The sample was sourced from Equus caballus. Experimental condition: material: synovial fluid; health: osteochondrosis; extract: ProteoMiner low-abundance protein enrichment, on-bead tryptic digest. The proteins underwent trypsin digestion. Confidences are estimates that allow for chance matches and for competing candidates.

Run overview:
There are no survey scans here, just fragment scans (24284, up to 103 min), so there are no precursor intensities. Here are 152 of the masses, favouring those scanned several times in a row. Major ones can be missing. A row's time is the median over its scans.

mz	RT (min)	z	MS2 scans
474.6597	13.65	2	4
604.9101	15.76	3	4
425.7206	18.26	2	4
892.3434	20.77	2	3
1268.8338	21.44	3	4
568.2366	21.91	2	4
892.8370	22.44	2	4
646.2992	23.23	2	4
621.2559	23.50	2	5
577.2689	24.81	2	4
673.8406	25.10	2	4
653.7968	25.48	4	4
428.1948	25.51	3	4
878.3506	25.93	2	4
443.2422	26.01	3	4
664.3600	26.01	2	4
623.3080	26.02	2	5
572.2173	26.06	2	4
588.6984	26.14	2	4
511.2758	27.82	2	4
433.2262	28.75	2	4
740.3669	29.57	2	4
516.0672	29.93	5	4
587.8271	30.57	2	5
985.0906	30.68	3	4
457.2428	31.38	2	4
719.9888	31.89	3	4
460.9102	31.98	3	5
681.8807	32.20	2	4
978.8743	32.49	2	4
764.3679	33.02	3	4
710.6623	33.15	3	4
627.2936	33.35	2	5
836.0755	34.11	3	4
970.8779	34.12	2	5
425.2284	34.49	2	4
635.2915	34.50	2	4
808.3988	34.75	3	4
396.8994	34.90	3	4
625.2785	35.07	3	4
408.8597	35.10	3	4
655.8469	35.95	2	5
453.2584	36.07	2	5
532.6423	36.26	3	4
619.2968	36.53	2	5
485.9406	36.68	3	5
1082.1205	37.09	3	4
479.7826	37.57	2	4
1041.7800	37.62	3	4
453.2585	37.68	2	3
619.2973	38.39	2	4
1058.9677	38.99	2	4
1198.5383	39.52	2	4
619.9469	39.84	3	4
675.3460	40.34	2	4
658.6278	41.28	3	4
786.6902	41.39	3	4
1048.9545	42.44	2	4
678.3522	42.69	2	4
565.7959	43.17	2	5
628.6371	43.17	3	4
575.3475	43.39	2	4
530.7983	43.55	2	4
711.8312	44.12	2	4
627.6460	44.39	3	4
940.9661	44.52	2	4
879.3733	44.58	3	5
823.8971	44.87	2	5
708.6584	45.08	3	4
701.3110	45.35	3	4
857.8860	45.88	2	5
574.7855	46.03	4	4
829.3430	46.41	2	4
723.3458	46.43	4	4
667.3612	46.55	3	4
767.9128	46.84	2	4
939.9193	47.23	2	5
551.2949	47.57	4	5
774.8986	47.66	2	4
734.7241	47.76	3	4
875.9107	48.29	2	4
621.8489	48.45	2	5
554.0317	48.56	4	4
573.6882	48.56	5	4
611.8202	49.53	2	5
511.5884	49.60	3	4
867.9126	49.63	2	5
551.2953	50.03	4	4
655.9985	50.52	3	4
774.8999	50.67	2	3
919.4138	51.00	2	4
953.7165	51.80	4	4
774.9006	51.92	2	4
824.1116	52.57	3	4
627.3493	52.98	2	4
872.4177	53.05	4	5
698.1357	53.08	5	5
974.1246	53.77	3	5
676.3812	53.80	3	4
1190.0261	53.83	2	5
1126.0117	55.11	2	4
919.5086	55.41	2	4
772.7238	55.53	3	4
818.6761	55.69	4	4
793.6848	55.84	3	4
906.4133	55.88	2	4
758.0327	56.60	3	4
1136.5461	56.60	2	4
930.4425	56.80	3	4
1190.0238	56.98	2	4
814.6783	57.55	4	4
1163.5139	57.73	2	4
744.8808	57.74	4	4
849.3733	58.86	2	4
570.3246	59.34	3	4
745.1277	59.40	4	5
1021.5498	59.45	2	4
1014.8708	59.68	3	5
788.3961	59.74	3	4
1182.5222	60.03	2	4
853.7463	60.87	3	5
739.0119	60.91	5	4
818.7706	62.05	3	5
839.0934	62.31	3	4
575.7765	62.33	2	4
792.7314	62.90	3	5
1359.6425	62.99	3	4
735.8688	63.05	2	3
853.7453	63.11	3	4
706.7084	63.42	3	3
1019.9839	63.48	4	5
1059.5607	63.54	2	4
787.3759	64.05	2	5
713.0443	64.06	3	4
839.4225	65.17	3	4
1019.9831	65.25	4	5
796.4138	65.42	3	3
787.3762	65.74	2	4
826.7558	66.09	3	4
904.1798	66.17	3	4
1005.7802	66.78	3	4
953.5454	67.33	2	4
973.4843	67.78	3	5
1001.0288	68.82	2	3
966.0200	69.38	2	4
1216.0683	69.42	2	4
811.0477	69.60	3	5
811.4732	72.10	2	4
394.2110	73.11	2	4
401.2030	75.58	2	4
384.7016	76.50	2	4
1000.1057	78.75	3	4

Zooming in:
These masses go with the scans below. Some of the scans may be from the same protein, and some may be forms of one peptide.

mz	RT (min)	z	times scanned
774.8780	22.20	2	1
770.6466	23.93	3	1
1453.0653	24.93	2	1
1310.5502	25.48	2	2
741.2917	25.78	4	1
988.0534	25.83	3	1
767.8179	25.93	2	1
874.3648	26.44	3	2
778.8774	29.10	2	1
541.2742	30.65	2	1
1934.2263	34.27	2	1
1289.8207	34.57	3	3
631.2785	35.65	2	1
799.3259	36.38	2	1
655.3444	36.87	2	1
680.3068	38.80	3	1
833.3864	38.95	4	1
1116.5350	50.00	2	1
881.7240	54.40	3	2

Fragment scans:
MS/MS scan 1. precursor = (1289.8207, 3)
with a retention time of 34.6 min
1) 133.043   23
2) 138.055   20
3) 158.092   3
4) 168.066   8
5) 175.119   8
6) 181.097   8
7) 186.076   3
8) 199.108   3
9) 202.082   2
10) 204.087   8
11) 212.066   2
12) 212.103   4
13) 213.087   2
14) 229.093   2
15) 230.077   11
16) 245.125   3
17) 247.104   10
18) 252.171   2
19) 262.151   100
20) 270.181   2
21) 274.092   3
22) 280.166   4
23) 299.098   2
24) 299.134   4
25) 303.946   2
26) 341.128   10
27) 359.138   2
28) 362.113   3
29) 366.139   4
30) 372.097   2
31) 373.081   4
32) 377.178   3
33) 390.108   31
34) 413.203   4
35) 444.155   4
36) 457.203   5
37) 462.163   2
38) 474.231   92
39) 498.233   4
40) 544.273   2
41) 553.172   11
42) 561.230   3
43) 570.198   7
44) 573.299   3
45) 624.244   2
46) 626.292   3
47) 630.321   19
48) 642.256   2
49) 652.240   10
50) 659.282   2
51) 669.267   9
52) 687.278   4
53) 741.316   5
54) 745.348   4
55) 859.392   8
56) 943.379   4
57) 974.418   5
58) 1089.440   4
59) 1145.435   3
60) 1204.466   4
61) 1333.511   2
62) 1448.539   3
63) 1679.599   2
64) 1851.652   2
Call: DNC[+57.0215]PTVPNSAQQDSDSDGQGDAC[+57.0215]DEDDDNDGVPDSR, probability 0.99
From: Cartilage oligomeric matrix protein (COMP, F6U3D3)
Fragment ions: 175.119 y1 | 262.151 y2 | 377.178 y3 | 474.231 y4 | 573.299 y5 | 630.321 y6 | 745.348 y7 | 859.392 y8 | 974.418 y9 | 1089.440 y10 | 1204.466 y11 | 1333.511 y12 | 1448.539 y13 | 1679.599 y15 | 1851.652 y17 | 230.077 b2 | 390.108 b3 | 687.278 b6 | 158.092 y1-17 | 245.125 y2-17 | 457.203 y4-17 | 212.066 b2-18 | 372.097 b3-18 | 373.081 b3-17 | 570.198 b5-18 | 669.267 b6-18 | 202.082 a2 | 362.113 a3 | 659.282 a6 | 181.097 int. PT-18 | 199.108 int. PT | 212.103 int. PN | 213.087 int. PD | 299.134 int. PNS | 341.128 int. C[+57.0215]PT-18 | 359.138 int. C[+57.0215]PT | 498.233 int. PNSAQ | 626.292 int. PNSAQQ | 133.043 imm C(cam)

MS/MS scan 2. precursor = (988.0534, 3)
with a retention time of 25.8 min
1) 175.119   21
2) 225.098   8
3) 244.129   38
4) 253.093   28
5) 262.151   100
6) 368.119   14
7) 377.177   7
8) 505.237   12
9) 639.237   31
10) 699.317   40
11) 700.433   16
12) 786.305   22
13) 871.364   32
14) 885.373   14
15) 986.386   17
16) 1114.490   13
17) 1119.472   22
Call: [+57.0215]-DVDHDFVGDAC[+57.0215]DSDQDKDGDGHQDSR, probability 0.35; alternatively anything else, probability 0.65
From: Cartilage oligomeric matrix protein (COMP, F6U3D3), if the peptide is right
Fragment ions: 175.119 y1 | 262.151 y2 | 377.177 y3 | 505.237 y4 | 699.317 y6 | 871.364 y8 | 986.386 y9 | 1114.490 y10 | 639.237 b5 | 786.305 b6 | 885.373 b7 | 244.129 a2 | 225.098 int. DH-28 | 253.093 int. DH | 368.119 int. DHD

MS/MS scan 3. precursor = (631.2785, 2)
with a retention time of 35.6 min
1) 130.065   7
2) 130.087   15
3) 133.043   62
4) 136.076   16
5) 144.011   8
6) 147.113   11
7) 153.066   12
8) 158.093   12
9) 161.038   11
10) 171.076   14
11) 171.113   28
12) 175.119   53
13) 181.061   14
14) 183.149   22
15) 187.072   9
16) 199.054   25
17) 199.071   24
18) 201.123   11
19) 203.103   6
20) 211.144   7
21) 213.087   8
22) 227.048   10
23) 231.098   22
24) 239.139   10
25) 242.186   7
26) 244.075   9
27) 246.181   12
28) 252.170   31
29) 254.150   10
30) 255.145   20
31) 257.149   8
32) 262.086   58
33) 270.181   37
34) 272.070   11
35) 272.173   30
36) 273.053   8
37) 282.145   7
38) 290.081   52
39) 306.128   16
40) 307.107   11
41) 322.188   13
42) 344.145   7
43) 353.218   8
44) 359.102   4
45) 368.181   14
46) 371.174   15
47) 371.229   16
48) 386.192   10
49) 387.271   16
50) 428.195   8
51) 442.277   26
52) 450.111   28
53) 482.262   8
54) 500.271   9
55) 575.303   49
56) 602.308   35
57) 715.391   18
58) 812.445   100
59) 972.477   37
Call: C[+57.0215]EC[+57.0215]PLC[+57.0215]GLPR, probability 0.99
From: Ig-like domain-containing protein (H9GZV1)
Fragment ions: 175.119 y1 | 272.173 y2 | 442.277 y4 | 602.308 y5 | 715.391 y6 | 812.445 y7 | 972.477 y8 | 290.081 b2 | 450.111 b3 | 158.093 y1-17 | 255.145 y2-17 | 272.070 b2-18 | 133.043 a1 | 262.086 a2 | 171.113 int. GL | 183.149 int. PL-28 | 211.144 int. PL | 371.174 int. C[+57.0215]PL | 428.195 int. PLC[+57.0215]G

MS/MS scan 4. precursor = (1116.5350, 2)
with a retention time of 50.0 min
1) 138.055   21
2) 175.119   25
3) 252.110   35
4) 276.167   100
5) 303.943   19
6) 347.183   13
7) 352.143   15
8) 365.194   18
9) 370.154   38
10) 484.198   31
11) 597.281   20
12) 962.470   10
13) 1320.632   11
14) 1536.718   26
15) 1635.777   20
Call: TMHNLVSENMLC[+57.0215]AGILGDTR, probability 0.90
From: Vitamin K-dependent protein C (PROC, A0A3Q2HDL4)
Fragment ions: 175.119 y1 | 276.167 y2 | 962.470 y9 | 1320.632 y12 | 1536.718 y14 | 1635.777 y15 | 370.154 b3 | 484.198 b4 | 597.281 b5 | 352.143 b3-18 | 252.110 int. HN | 365.194 int. HNL

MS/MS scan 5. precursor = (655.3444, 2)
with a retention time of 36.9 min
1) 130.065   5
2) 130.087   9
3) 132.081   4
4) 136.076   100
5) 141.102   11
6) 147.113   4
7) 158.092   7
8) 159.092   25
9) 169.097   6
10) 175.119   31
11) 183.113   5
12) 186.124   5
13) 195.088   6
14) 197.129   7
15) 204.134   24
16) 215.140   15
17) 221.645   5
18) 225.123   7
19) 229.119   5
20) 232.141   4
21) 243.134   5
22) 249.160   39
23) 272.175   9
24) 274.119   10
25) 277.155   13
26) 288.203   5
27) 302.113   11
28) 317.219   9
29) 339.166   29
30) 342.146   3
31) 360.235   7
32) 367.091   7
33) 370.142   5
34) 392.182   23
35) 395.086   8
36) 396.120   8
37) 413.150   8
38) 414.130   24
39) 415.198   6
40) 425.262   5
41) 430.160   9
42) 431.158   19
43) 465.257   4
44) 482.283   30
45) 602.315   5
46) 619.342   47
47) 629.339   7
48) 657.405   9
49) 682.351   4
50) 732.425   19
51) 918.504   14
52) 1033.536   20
Call: YLDWIHGHIR, probability 0.99
From: Vitamin K-dependent protein C (PROC, A0A3Q2HDL4)
Fragment ions: 175.119 y1 | 288.203 y2 | 425.262 y3 | 482.283 y4 | 619.342 y5 | 732.425 y6 | 918.504 y7 | 1033.536 y8 | 277.155 b2 | 392.182 b3 | 158.092 y1-17 | 465.257 y4-17 | 602.315 y5-17 | 249.160 a2 | 195.088 int. HG | 229.119 int. LD | 274.119 int. DW-28 | 302.113 int. DW | 415.198 int. LDW | 136.076 imm Y | 159.092 imm W

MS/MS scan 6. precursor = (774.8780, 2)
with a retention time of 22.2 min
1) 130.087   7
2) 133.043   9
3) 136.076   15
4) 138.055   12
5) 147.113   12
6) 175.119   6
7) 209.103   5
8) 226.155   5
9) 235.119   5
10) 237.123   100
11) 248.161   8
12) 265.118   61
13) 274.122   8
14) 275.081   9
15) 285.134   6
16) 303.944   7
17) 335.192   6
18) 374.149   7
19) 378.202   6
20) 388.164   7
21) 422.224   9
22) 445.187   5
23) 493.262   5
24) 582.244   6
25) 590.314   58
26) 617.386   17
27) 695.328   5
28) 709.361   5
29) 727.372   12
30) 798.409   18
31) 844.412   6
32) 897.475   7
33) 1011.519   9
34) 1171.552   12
Call: TYIC[+57.0215]NVAHPASSTK, probability 0.99
From: Immunoglobulin heavy constant mu (IGHM, A0A5F5PLA4)
Fragment ions: 147.113 y1 | 248.161 y2 | 335.192 y3 | 422.224 y4 | 493.262 y5 | 590.314 y6 | 727.372 y7 | 798.409 y8 | 897.475 y9 | 1011.519 y10 | 1171.552 y11 | 265.118 b2 | 378.202 b3 | 130.087 y1-17 | 709.361 y7-18 | 237.123 a2 | 209.103 int. AH | 235.119 int. HP | 274.122 int. IC[+57.0215] | 275.081 int. C[+57.0215]N | 374.149 int. C[+57.0215]NV | 388.164 int. IC[+57.0215]N | 445.187 int. C[+57.0215]NVA | 133.043 imm C(cam) | 136.076 imm Y

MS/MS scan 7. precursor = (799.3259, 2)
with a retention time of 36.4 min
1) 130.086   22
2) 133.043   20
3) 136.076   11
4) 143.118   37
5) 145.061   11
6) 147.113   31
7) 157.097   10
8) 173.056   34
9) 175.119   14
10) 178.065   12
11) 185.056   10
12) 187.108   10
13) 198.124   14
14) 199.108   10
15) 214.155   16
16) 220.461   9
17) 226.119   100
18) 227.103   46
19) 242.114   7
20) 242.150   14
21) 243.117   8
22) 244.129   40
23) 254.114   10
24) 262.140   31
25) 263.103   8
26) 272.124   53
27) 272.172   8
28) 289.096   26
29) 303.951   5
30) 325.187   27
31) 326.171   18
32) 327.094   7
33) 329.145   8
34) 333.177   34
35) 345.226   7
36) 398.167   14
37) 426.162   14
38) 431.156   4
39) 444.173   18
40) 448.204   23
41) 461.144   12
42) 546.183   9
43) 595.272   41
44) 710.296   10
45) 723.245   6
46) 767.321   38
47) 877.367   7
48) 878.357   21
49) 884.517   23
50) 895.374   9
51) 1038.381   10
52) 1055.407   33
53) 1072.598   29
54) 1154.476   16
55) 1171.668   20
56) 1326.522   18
Call: DGVGDVC[+57.0215]QGDFDADK, probability 0.99
From: Cartilage oligomeric matrix protein (COMP, F6U3D3)
Fragment ions: 147.113 y1 | 262.140 y2 | 333.177 y3 | 448.204 y4 | 595.272 y5 | 710.296 y6 | 767.321 y7 | 895.374 y8 | 1055.407 y9 | 1154.476 y10 | 1326.522 y12 | 173.056 b2 | 272.124 b3 | 329.145 b4 | 444.173 b5 | 130.086 y1-17 | 877.367 y8-18 | 878.357 y8-17 | 1038.381 y9-17 | 254.114 b3-18 | 426.162 b5-18 | 145.061 a2 | 244.129 a3 | 157.097 int. GV | 263.103 int. DF | 289.096 int. C[+57.0215]Q | 461.144 int. C[+57.0215]QGD | 133.043 imm C(cam)
Probably mixed in: KAPQVSTPTLVEIGR [z=2] - 175.119 y1 | 345.226 y3 | 884.517 y8 | 1072.598 y10 | 1171.668 y11

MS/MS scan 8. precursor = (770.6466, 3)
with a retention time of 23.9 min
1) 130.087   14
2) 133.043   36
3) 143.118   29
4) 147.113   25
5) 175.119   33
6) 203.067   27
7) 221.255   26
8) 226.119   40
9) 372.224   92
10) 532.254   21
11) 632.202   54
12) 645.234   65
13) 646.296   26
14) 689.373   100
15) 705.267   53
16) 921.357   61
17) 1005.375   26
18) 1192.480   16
Call: SDQKDSDGDGIGDVC[+57.0215]DNC[+57.0215]PQK, probability 0.90
From: Cartilage oligomeric matrix protein (COMP, F6U3D3)
Fragment ions: 147.113 y1 | 372.224 y3 | 532.254 y4 | 646.296 y5 | 921.357 y7 | 1192.480 y10 | 203.067 b2 | 1005.375 b10 | 130.087 y1-17 | 226.119 int. PQ | 133.043 imm C(cam)

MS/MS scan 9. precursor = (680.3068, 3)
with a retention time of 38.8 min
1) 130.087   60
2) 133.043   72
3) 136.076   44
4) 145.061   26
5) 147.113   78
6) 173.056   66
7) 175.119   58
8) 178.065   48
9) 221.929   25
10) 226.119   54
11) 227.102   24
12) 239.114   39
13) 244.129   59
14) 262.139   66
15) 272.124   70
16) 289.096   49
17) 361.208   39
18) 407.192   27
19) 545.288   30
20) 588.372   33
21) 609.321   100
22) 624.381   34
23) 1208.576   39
Compared with scan 7, this peptide measures about 441.26 Da heavier. Recurring here: scan 7's b2, b3, y1 and y2. Shifted by that mass: that scan's y7 to 1208.576 (y11 here).
Call: DGVGDVC[+57.0215]QGDFDADKVVDK, probability 0.90
From: Cartilage oligomeric matrix protein (COMP, F6U3D3)
Fragment ions: 147.113 y1 | 262.139 y2 | 361.208 y3 | 588.372 y5 | 1208.576 y11 | 173.056 b2 | 272.124 b3 | 130.087 y1-17 | 145.061 a2 | 244.129 a3 | 289.096 int. C[+57.0215]Q | 133.043 imm C(cam)

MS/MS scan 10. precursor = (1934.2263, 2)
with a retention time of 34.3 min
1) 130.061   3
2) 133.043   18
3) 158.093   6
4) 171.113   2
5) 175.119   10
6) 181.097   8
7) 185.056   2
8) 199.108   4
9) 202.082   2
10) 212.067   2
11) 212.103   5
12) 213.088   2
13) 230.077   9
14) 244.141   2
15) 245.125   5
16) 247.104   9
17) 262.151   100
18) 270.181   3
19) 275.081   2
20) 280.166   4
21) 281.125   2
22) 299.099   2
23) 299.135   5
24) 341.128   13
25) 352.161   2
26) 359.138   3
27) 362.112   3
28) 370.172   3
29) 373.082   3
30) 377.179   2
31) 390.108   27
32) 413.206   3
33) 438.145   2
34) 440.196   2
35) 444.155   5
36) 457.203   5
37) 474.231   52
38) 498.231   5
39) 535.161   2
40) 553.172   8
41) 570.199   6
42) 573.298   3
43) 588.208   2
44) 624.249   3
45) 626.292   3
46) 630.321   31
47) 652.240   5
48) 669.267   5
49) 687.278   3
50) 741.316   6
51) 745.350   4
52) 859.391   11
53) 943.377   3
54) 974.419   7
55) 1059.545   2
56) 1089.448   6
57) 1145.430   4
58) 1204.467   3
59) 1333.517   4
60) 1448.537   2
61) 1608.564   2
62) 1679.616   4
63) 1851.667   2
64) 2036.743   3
Same neutral mass as scan 1, at another charge and at about the same time. Recurring here: that scan's y8, y9, y10, y11, y12, y13, y15 and y17.
Call: DNC[+57.0215]PTVPNSAQQDSDSDGQGDAC[+57.0215]DEDDDNDGVPDSR, probability 0.99
From: Cartilage oligomeric matrix protein (COMP, F6U3D3)
Fragment ions: 175.119 y1 | 262.151 y2 | 377.179 y3 | 474.231 y4 | 573.298 y5 | 630.321 y6 | 745.350 y7 | 859.391 y8 | 974.419 y9 | 1089.448 y10 | 1204.467 y11 | 1333.517 y12 | 1448.537 y13 | 1608.564 y14 | 1679.616 y15 | 1851.667 y17 | 2036.743 y19 | 230.077 b2 | 390.108 b3 | 588.208 b5 | 687.278 b6 | 158.093 y1-17 | 244.141 y2-18 | 245.125 y2-17 | 457.203 y4-17 | 212.067 b2-18 | 373.082 b3-17 | 570.199 b5-18 | 669.267 b6-18 | 202.082 a2 | 362.112 a3 | 171.113 int. PT-28 | 181.097 int. PT-18 | 199.108 int. PT | 212.103 int. PN | 213.088 int. PD | 275.081 int. NC[+57.0215] | 281.125 int. PNS-18 | 299.135 int. PNS | 341.128 int. C[+57.0215]PT-18 | 359.138 int. C[+57.0215]PT | 370.172 int. PNSA | 498.231 int. PNSAQ | 626.292 int. PNSAQQ | 133.043 imm C(cam)

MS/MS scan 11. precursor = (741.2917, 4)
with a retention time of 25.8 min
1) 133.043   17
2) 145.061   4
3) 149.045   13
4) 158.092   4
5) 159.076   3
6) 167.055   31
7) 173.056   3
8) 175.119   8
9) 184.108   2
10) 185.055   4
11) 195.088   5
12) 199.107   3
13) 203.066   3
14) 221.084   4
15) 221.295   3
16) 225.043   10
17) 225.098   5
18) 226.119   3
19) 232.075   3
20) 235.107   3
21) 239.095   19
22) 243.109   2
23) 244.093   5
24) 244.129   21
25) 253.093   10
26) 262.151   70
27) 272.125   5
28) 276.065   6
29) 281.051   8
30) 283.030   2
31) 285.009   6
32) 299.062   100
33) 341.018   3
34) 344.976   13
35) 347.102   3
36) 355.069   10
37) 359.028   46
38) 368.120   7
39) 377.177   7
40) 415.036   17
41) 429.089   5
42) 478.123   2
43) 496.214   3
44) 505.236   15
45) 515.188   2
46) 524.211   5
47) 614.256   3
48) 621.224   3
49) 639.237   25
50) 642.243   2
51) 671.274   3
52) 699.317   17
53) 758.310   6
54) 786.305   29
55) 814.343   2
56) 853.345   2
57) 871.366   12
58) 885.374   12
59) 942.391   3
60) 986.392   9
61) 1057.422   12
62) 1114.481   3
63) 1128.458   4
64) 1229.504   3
Call: [+57.0215]-DVDHDFVGDAC[+57.0215]DSDQDKDGDGHQDSR, probability 0.90
From: Cartilage oligomeric matrix protein (COMP, F6U3D3)
Fragment ions: 175.119 y1 | 262.151 y2 | 377.177 y3 | 505.236 y4 | 699.317 y6 | 814.343 y7 | 871.366 y8 | 986.392 y9 | 1114.481 y10 | 1229.504 y11 | 173.056 b1 | 272.125 b2 | 524.211 b4 | 639.237 b5 | 786.305 b6 | 885.374 b7 | 942.391 b8 | 1057.422 b9 | 1128.458 b10 | 158.092 y1-17 | 621.224 b5-18 | 145.061 a1 | 244.129 a2 | 496.214 a4 | 758.310 a6 | 185.055 int. DS-18 | 195.088 int. GH | 203.066 int. DS | 225.098 int. DH-28 | 232.075 int. AC[+57.0215] | 244.093 int. DQ | 253.093 int. DH | 276.065 int. C[+57.0215]D | 347.102 int. DAC[+57.0215] | 368.120 int. DHD | 478.123 int. C[+57.0215]DSD | 515.188 int. DHDF | 133.043 imm C(cam)

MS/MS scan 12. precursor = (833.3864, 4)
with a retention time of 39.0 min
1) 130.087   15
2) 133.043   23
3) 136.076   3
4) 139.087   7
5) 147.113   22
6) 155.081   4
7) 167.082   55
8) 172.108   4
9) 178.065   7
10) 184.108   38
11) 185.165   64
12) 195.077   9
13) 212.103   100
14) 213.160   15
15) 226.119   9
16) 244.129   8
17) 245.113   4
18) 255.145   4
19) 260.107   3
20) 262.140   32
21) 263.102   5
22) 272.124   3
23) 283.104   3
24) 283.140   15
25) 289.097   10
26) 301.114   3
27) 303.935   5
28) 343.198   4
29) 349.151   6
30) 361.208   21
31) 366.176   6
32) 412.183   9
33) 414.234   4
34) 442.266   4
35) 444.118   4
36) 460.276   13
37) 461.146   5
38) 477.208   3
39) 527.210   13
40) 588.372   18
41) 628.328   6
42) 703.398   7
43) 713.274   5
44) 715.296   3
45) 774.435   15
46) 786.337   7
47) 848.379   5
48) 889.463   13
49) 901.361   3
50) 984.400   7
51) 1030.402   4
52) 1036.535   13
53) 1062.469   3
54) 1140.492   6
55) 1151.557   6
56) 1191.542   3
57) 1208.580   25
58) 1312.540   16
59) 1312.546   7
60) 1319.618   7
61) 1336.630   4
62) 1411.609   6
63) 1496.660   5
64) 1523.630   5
Relative to scan 9, the neutral mass is about 1291.62 Da heavier. Recurring here: that scan's y1, y2, y3, y5 and y11.
Call: LVPNPGQEDADRDGVGDVC[+57.0215]QGDFDADKVVDK, probability 0.90
From: Cartilage oligomeric matrix protein (COMP, F6U3D3)
Fragment ions: 147.113 y1 | 262.140 y2 | 361.208 y3 | 460.276 y4 | 588.372 y5 | 703.398 y6 | 774.435 y7 | 889.463 y8 | 1036.535 y9 | 1151.557 y10 | 1208.580 y11 | 1336.630 y12 | 1496.660 y13 | 213.160 b2 | 130.087 y1-17 | 244.129 y2-18 | 245.113 y2-17 | 343.198 y3-18 | 442.266 y4-18 | 1191.542 y11-17 | 1319.618 y12-17 | 185.165 a2 | 155.081 int. PG | 184.108 int. PN-28 | 212.103 int. PN | 260.107 int. VC[+57.0215] | 263.102 int. DF | 272.124 int. DGV | 283.140 int. PGQ | 289.097 int. C[+57.0215]Q | 301.114 int. QGD | 366.176 int. PNPG | 412.183 int. PGQE | 414.234 int. ADKV | 461.146 int. C[+57.0215]QGD | 527.210 int. PGQED | 133.043 imm C(cam)

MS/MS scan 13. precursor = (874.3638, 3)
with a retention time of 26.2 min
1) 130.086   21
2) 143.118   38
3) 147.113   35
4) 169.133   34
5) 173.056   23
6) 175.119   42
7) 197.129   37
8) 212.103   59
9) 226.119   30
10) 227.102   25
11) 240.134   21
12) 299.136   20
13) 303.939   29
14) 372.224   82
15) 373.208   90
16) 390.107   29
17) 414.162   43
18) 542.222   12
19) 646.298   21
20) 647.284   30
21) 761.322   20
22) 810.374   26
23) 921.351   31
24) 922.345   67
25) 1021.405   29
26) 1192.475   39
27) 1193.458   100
Call: VPNSDQKDSDGDGIGDVC[+57.0215]DN[+0.9840]C[+57.0215]PQK, probability 0.40; alternatively VPNSDQKDSDGDGIGDVC[+57.0215]DNC[+57.0215]PQ[+0.9840]K, probability 0.25; alternatively VPN[+0.9840]SDQKDSDGDGIGDVC[+57.0215]DNC[+57.0215]PQK, probability 0.15; alternatively VPNSDQ[+0.9840]KDSDGDGIGDVC[+57.0215]DNC[+57.0215]PQK, probability 0.05; alternatively anything else, probability 0.15
The fragments leave the site open.
From: Cartilage oligomeric matrix protein (COMP, F6U3D3)
Fragment ions (best match): 147.113 y1 | 372.224 y3 | 647.284 y5 | 922.345 y7 | 1021.405 y8 | 1193.458 y10 | 197.129 b2 | 130.086 y1-17 | 169.133 a2 | 173.056 int. DG | 212.103 int. PN | 226.119 int. PQ | 299.136 int. PNS | 414.162 int. PNSD | 542.222 int. PNSDQ

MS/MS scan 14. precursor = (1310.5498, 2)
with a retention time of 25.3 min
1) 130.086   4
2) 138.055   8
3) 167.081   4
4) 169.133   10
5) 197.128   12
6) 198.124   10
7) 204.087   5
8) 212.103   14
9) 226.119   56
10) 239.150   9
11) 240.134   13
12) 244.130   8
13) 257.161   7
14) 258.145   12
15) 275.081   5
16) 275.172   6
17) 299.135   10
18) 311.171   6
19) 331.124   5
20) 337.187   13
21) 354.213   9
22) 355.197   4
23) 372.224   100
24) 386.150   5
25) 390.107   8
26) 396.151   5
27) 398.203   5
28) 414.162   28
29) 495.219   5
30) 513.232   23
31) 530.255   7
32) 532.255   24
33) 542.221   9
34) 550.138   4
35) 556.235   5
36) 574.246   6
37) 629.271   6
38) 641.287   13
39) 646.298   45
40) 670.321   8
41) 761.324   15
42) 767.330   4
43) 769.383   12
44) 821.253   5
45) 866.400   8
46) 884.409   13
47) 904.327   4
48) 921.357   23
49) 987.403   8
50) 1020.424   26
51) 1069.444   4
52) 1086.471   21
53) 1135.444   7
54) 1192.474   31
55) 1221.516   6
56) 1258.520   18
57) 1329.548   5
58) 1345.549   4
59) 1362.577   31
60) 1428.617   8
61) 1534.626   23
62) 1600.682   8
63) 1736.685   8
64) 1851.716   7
Relative to scan 8, the neutral mass is about 310.17 Da heavier. The peaks in common include scan 8's y3, y4, y5, y7 and y10. Shifted by that mass: scan 8's b2 to 513.232 (b5 here).
Call: VPNSDQKDSDGDGIGDVC[+57.0215]DNC[+57.0215]PQK, probability 0.99
From: Cartilage oligomeric matrix protein (COMP, F6U3D3)
Fragment ions: 275.172 y2 | 372.224 y3 | 532.255 y4 | 646.298 y5 | 761.324 y6 | 921.357 y7 | 1020.424 y8 | 1135.444 y9 | 1192.474 y10 | 1362.577 y12 | 1534.626 y14 | 1736.685 y16 | 1851.716 y17 | 197.128 b2 | 311.171 b3 | 398.203 b4 | 513.232 b5 | 641.287 b6 | 769.383 b7 | 884.409 b8 | 1086.471 b10 | 1258.520 b12 | 1428.617 b14 | 1600.682 b16 | 130.086 y1-17 | 257.161 y2-18 | 258.145 y2-17 | 354.213 y3-18 | 355.197 y3-17 | 629.271 y5-17 | 904.327 y7-17 | 1345.549 y12-17 | 495.219 b5-18 | 866.400 b8-18 | 1069.444 b10-17 | 169.133 a2 | 198.124 int. PQ-28 | 212.103 int. PN | 226.119 int. PQ | 244.130 int. KD | 275.081 int. NC[+57.0215] | 299.135 int. PNS | 331.124 int. SDQ | 386.150 int. C[+57.0215]PQ | 390.107 int. C[+57.0215]DN | 414.162 int. PNSD | 542.221 int. PNSDQ | 550.138 int. C[+57.0215]DNC[+57.0215]

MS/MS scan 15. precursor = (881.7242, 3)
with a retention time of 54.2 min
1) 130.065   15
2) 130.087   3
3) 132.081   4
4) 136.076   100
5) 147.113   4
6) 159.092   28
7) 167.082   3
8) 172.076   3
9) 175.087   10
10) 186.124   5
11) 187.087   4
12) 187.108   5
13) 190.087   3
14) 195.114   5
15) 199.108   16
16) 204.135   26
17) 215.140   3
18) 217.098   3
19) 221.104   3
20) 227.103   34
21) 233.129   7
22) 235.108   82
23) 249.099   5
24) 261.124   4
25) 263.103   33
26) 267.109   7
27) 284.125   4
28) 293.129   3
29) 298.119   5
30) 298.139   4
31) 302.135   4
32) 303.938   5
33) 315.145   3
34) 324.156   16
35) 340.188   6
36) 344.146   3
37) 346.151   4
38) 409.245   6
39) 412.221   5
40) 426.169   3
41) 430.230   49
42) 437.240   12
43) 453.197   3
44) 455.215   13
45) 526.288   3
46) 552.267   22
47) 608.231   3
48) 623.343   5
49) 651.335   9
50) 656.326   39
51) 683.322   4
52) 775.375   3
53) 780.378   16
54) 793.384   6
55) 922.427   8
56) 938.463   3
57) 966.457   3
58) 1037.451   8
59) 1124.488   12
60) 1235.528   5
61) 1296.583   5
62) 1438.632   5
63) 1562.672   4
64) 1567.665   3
Call: no confident match

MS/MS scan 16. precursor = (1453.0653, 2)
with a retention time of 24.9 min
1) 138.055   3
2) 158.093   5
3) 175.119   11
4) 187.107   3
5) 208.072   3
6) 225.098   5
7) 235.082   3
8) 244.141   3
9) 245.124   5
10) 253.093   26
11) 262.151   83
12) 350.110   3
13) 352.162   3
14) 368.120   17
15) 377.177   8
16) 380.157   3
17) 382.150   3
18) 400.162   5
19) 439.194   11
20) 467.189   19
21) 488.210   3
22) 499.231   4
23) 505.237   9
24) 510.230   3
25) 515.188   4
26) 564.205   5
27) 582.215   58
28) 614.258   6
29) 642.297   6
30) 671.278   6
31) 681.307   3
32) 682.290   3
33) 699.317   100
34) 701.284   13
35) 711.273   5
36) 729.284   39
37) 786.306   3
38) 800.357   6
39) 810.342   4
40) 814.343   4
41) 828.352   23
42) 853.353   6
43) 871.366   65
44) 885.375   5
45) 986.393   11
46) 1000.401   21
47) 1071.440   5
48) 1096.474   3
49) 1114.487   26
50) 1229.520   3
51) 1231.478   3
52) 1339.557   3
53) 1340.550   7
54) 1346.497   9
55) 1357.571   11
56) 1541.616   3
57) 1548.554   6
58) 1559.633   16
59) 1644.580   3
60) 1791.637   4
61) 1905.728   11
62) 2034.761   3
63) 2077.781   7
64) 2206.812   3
Relative to scan 11, the neutral mass is about 57.02 Da lighter. Shared peaks include that scan's y3, y4, y6, y7, y8, y9, y10 and y11. Moved by the same mass: scan 11's b4 to 467.189, b5 to 582.215, b6 to 729.284, b7 to 828.352, b8 to 885.375.
Call: DVDHDFVGDAC[+57.0215]DSDQDKDGDGHQDSR, probability 0.99
From: Cartilage oligomeric matrix protein (COMP, F6U3D3)
Fragment ions: 175.119 y1 | 262.151 y2 | 377.177 y3 | 505.237 y4 | 642.297 y5 | 699.317 y6 | 814.343 y7 | 871.366 y8 | 986.393 y9 | 1114.487 y10 | 1229.520 y11 | 1357.571 y12 | 1559.633 y14 | 1905.728 y17 | 2077.781 y19 | 467.189 b4 | 582.215 b5 | 729.284 b6 | 828.352 b7 | 885.375 b8 | 1000.401 b9 | 1071.440 b10 | 1231.478 b11 | 1346.497 b12 | 1548.554 b14 | 1791.637 b16 | 2034.761 b18 | 2206.812 b20 | 158.093 y1-17 | 244.141 y2-18 | 245.124 y2-17 | 488.210 y4-17 | 681.307 y6-18 | 682.290 y6-17 | 853.353 y8-18 | 1096.474 y10-18 | 1339.557 y12-18 | 1340.550 y12-17 | 1541.616 y14-18 | 564.205 b5-18 | 711.273 b6-18 | 810.342 b7-18 | 187.107 a2 | 439.194 a4 | 701.284 a6 | 800.357 a7 | 225.098 int. DH-28 | 253.093 int. DH | 352.162 int. VDH | 368.120 int. DHD | 400.162 int. HDF | 499.231 int. HDFV | 515.188 int. DHDF

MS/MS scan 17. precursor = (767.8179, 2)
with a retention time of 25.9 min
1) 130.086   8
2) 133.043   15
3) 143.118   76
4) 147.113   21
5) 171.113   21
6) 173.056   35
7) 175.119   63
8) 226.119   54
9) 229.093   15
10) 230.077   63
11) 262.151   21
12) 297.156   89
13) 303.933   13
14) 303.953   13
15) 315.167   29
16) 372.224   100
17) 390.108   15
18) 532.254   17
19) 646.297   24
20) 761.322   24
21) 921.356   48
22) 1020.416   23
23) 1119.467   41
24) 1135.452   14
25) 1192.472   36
Relative to scan 8, the neutral mass is about 775.30 Da lighter. Recurring here: scan 8's y1, y3, y4, y5, y7 and y10. Moved by the same mass: scan 8's b10 to 230.077 (b3 here).
Call: GDGIGDVC[+57.0215]DNC[+57.0215]PQK, probability 0.99
From: Cartilage oligomeric matrix protein (COMP, F6U3D3)
Fragment ions: 147.113 y1 | 372.224 y3 | 532.254 y4 | 646.297 y5 | 761.322 y6 | 921.356 y7 | 1020.416 y8 | 1135.452 y9 | 1192.472 y10 | 173.056 b2 | 230.077 b3 | 130.086 y1-17 | 143.118 int. GI-28 | 171.113 int. GI | 226.119 int. PQ | 390.108 int. C[+57.0215]DN | 133.043 imm C(cam)

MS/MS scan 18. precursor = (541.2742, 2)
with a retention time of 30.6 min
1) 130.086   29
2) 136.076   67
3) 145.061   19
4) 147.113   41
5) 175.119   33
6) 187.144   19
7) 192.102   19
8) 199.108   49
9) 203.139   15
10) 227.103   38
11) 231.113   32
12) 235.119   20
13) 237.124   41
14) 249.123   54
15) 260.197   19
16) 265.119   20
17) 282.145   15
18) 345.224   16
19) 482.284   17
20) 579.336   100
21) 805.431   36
Call: EFPEPHLGR, probability 0.99
From: Apolipoprotein M (APOM, A0A9L0SLS8)
Fragment ions: 175.119 y1 | 345.224 y3 | 482.284 y4 | 579.336 y5 | 805.431 y7 | 249.123 a2

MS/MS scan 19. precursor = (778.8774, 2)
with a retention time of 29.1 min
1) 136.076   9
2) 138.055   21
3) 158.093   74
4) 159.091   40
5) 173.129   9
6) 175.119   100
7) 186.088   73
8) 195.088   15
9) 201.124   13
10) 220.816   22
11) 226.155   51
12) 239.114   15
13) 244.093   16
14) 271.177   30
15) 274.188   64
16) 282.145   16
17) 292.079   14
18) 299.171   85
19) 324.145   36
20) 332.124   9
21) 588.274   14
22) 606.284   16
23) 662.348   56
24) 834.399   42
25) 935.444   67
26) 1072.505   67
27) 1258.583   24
Call: NALWHTGDTASQ[+0.9840]VR, probability 0.95
From: Cartilage oligomeric matrix protein (COMP, F6U3D3)
Fragment ions: 175.119 y1 | 274.188 y2 | 662.348 y6 | 834.399 y8 | 935.444 y9 | 1072.505 y10 | 1258.583 y11 | 186.088 b2 | 299.171 b3 | 282.145 b3-17 | 158.093 a2 | 271.177 a3 | 239.114 int. HT | 324.145 int. WH | 159.091 imm W

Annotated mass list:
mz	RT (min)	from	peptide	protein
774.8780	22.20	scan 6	TYIC[+57.0215]NVAHPASSTK	IGHM
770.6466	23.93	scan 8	SDQKDSDGDGIGDVC[+57.0215]DNC[+57.0215]PQK	COMP
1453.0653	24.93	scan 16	DVDHDFVGDAC[+57.0215]DSDQDKDGDGHQDSR	COMP
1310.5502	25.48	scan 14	VPNSDQKDSDGDGIGDVC[+57.0215]DNC[+57.0215]PQK	COMP
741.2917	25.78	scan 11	[+57.0215]-DVDHDFVGDAC[+57.0215]DSDQDKDGDGHQDSR	COMP
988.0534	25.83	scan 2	[+57.0215]-DVDHDFVGDAC[+57.0215]DSDQDKDGDGHQDSR (only a guess)	COMP, if the peptide is right
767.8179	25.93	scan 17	GDGIGDVC[+57.0215]DNC[+57.0215]PQK	COMP
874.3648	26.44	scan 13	VPNSDQKDSDGDGIGDVC[+57.0215]DN[+0.9840]C[+57.0215]PQK (site uncertain)	COMP
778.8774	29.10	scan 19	NALWHTGDTASQ[+0.9840]VR	COMP
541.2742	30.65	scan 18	EFPEPHLGR	APOM
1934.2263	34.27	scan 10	DNC[+57.0215]PTVPNSAQQDSDSDGQGDAC[+57.0215]DEDDDNDGVPDSR	COMP
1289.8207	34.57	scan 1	DNC[+57.0215]PTVPNSAQQDSDSDGQGDAC[+57.0215]DEDDDNDGVPDSR	COMP
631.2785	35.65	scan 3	C[+57.0215]EC[+57.0215]PLC[+57.0215]GLPR	Ig-like domain-containing protein (H9GZV1)
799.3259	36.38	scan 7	DGVGDVC[+57.0215]QGDFDADK	COMP
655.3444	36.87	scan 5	YLDWIHGHIR	PROC
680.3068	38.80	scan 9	DGVGDVC[+57.0215]QGDFDADKVVDK	COMP
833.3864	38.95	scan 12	LVPNPGQEDADRDGVGDVC[+57.0215]QGDFDADKVVDK	COMP
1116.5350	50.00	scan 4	TMHNLVSENMLC[+57.0215]AGILGDTR	PROC
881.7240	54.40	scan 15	not assigned	-

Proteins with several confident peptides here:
- Scans 1, 7, 8, 9, 10, 11, 12, 13, 14, 16, 17 and 19: 9 peptides of Cartilage oligomeric matrix protein (COMP, F6U3D3). These scans cover residues 394-417, 424-485, 490-520 and 656-669 of its 761 residues. Scan 2 may belong here too.
- Scans 4 and 5: 2 peptides of Vitamin K-dependent protein C (PROC, A0A3Q2HDL4). These scans cover residues 393-412 and 458-467 of its 478 residues.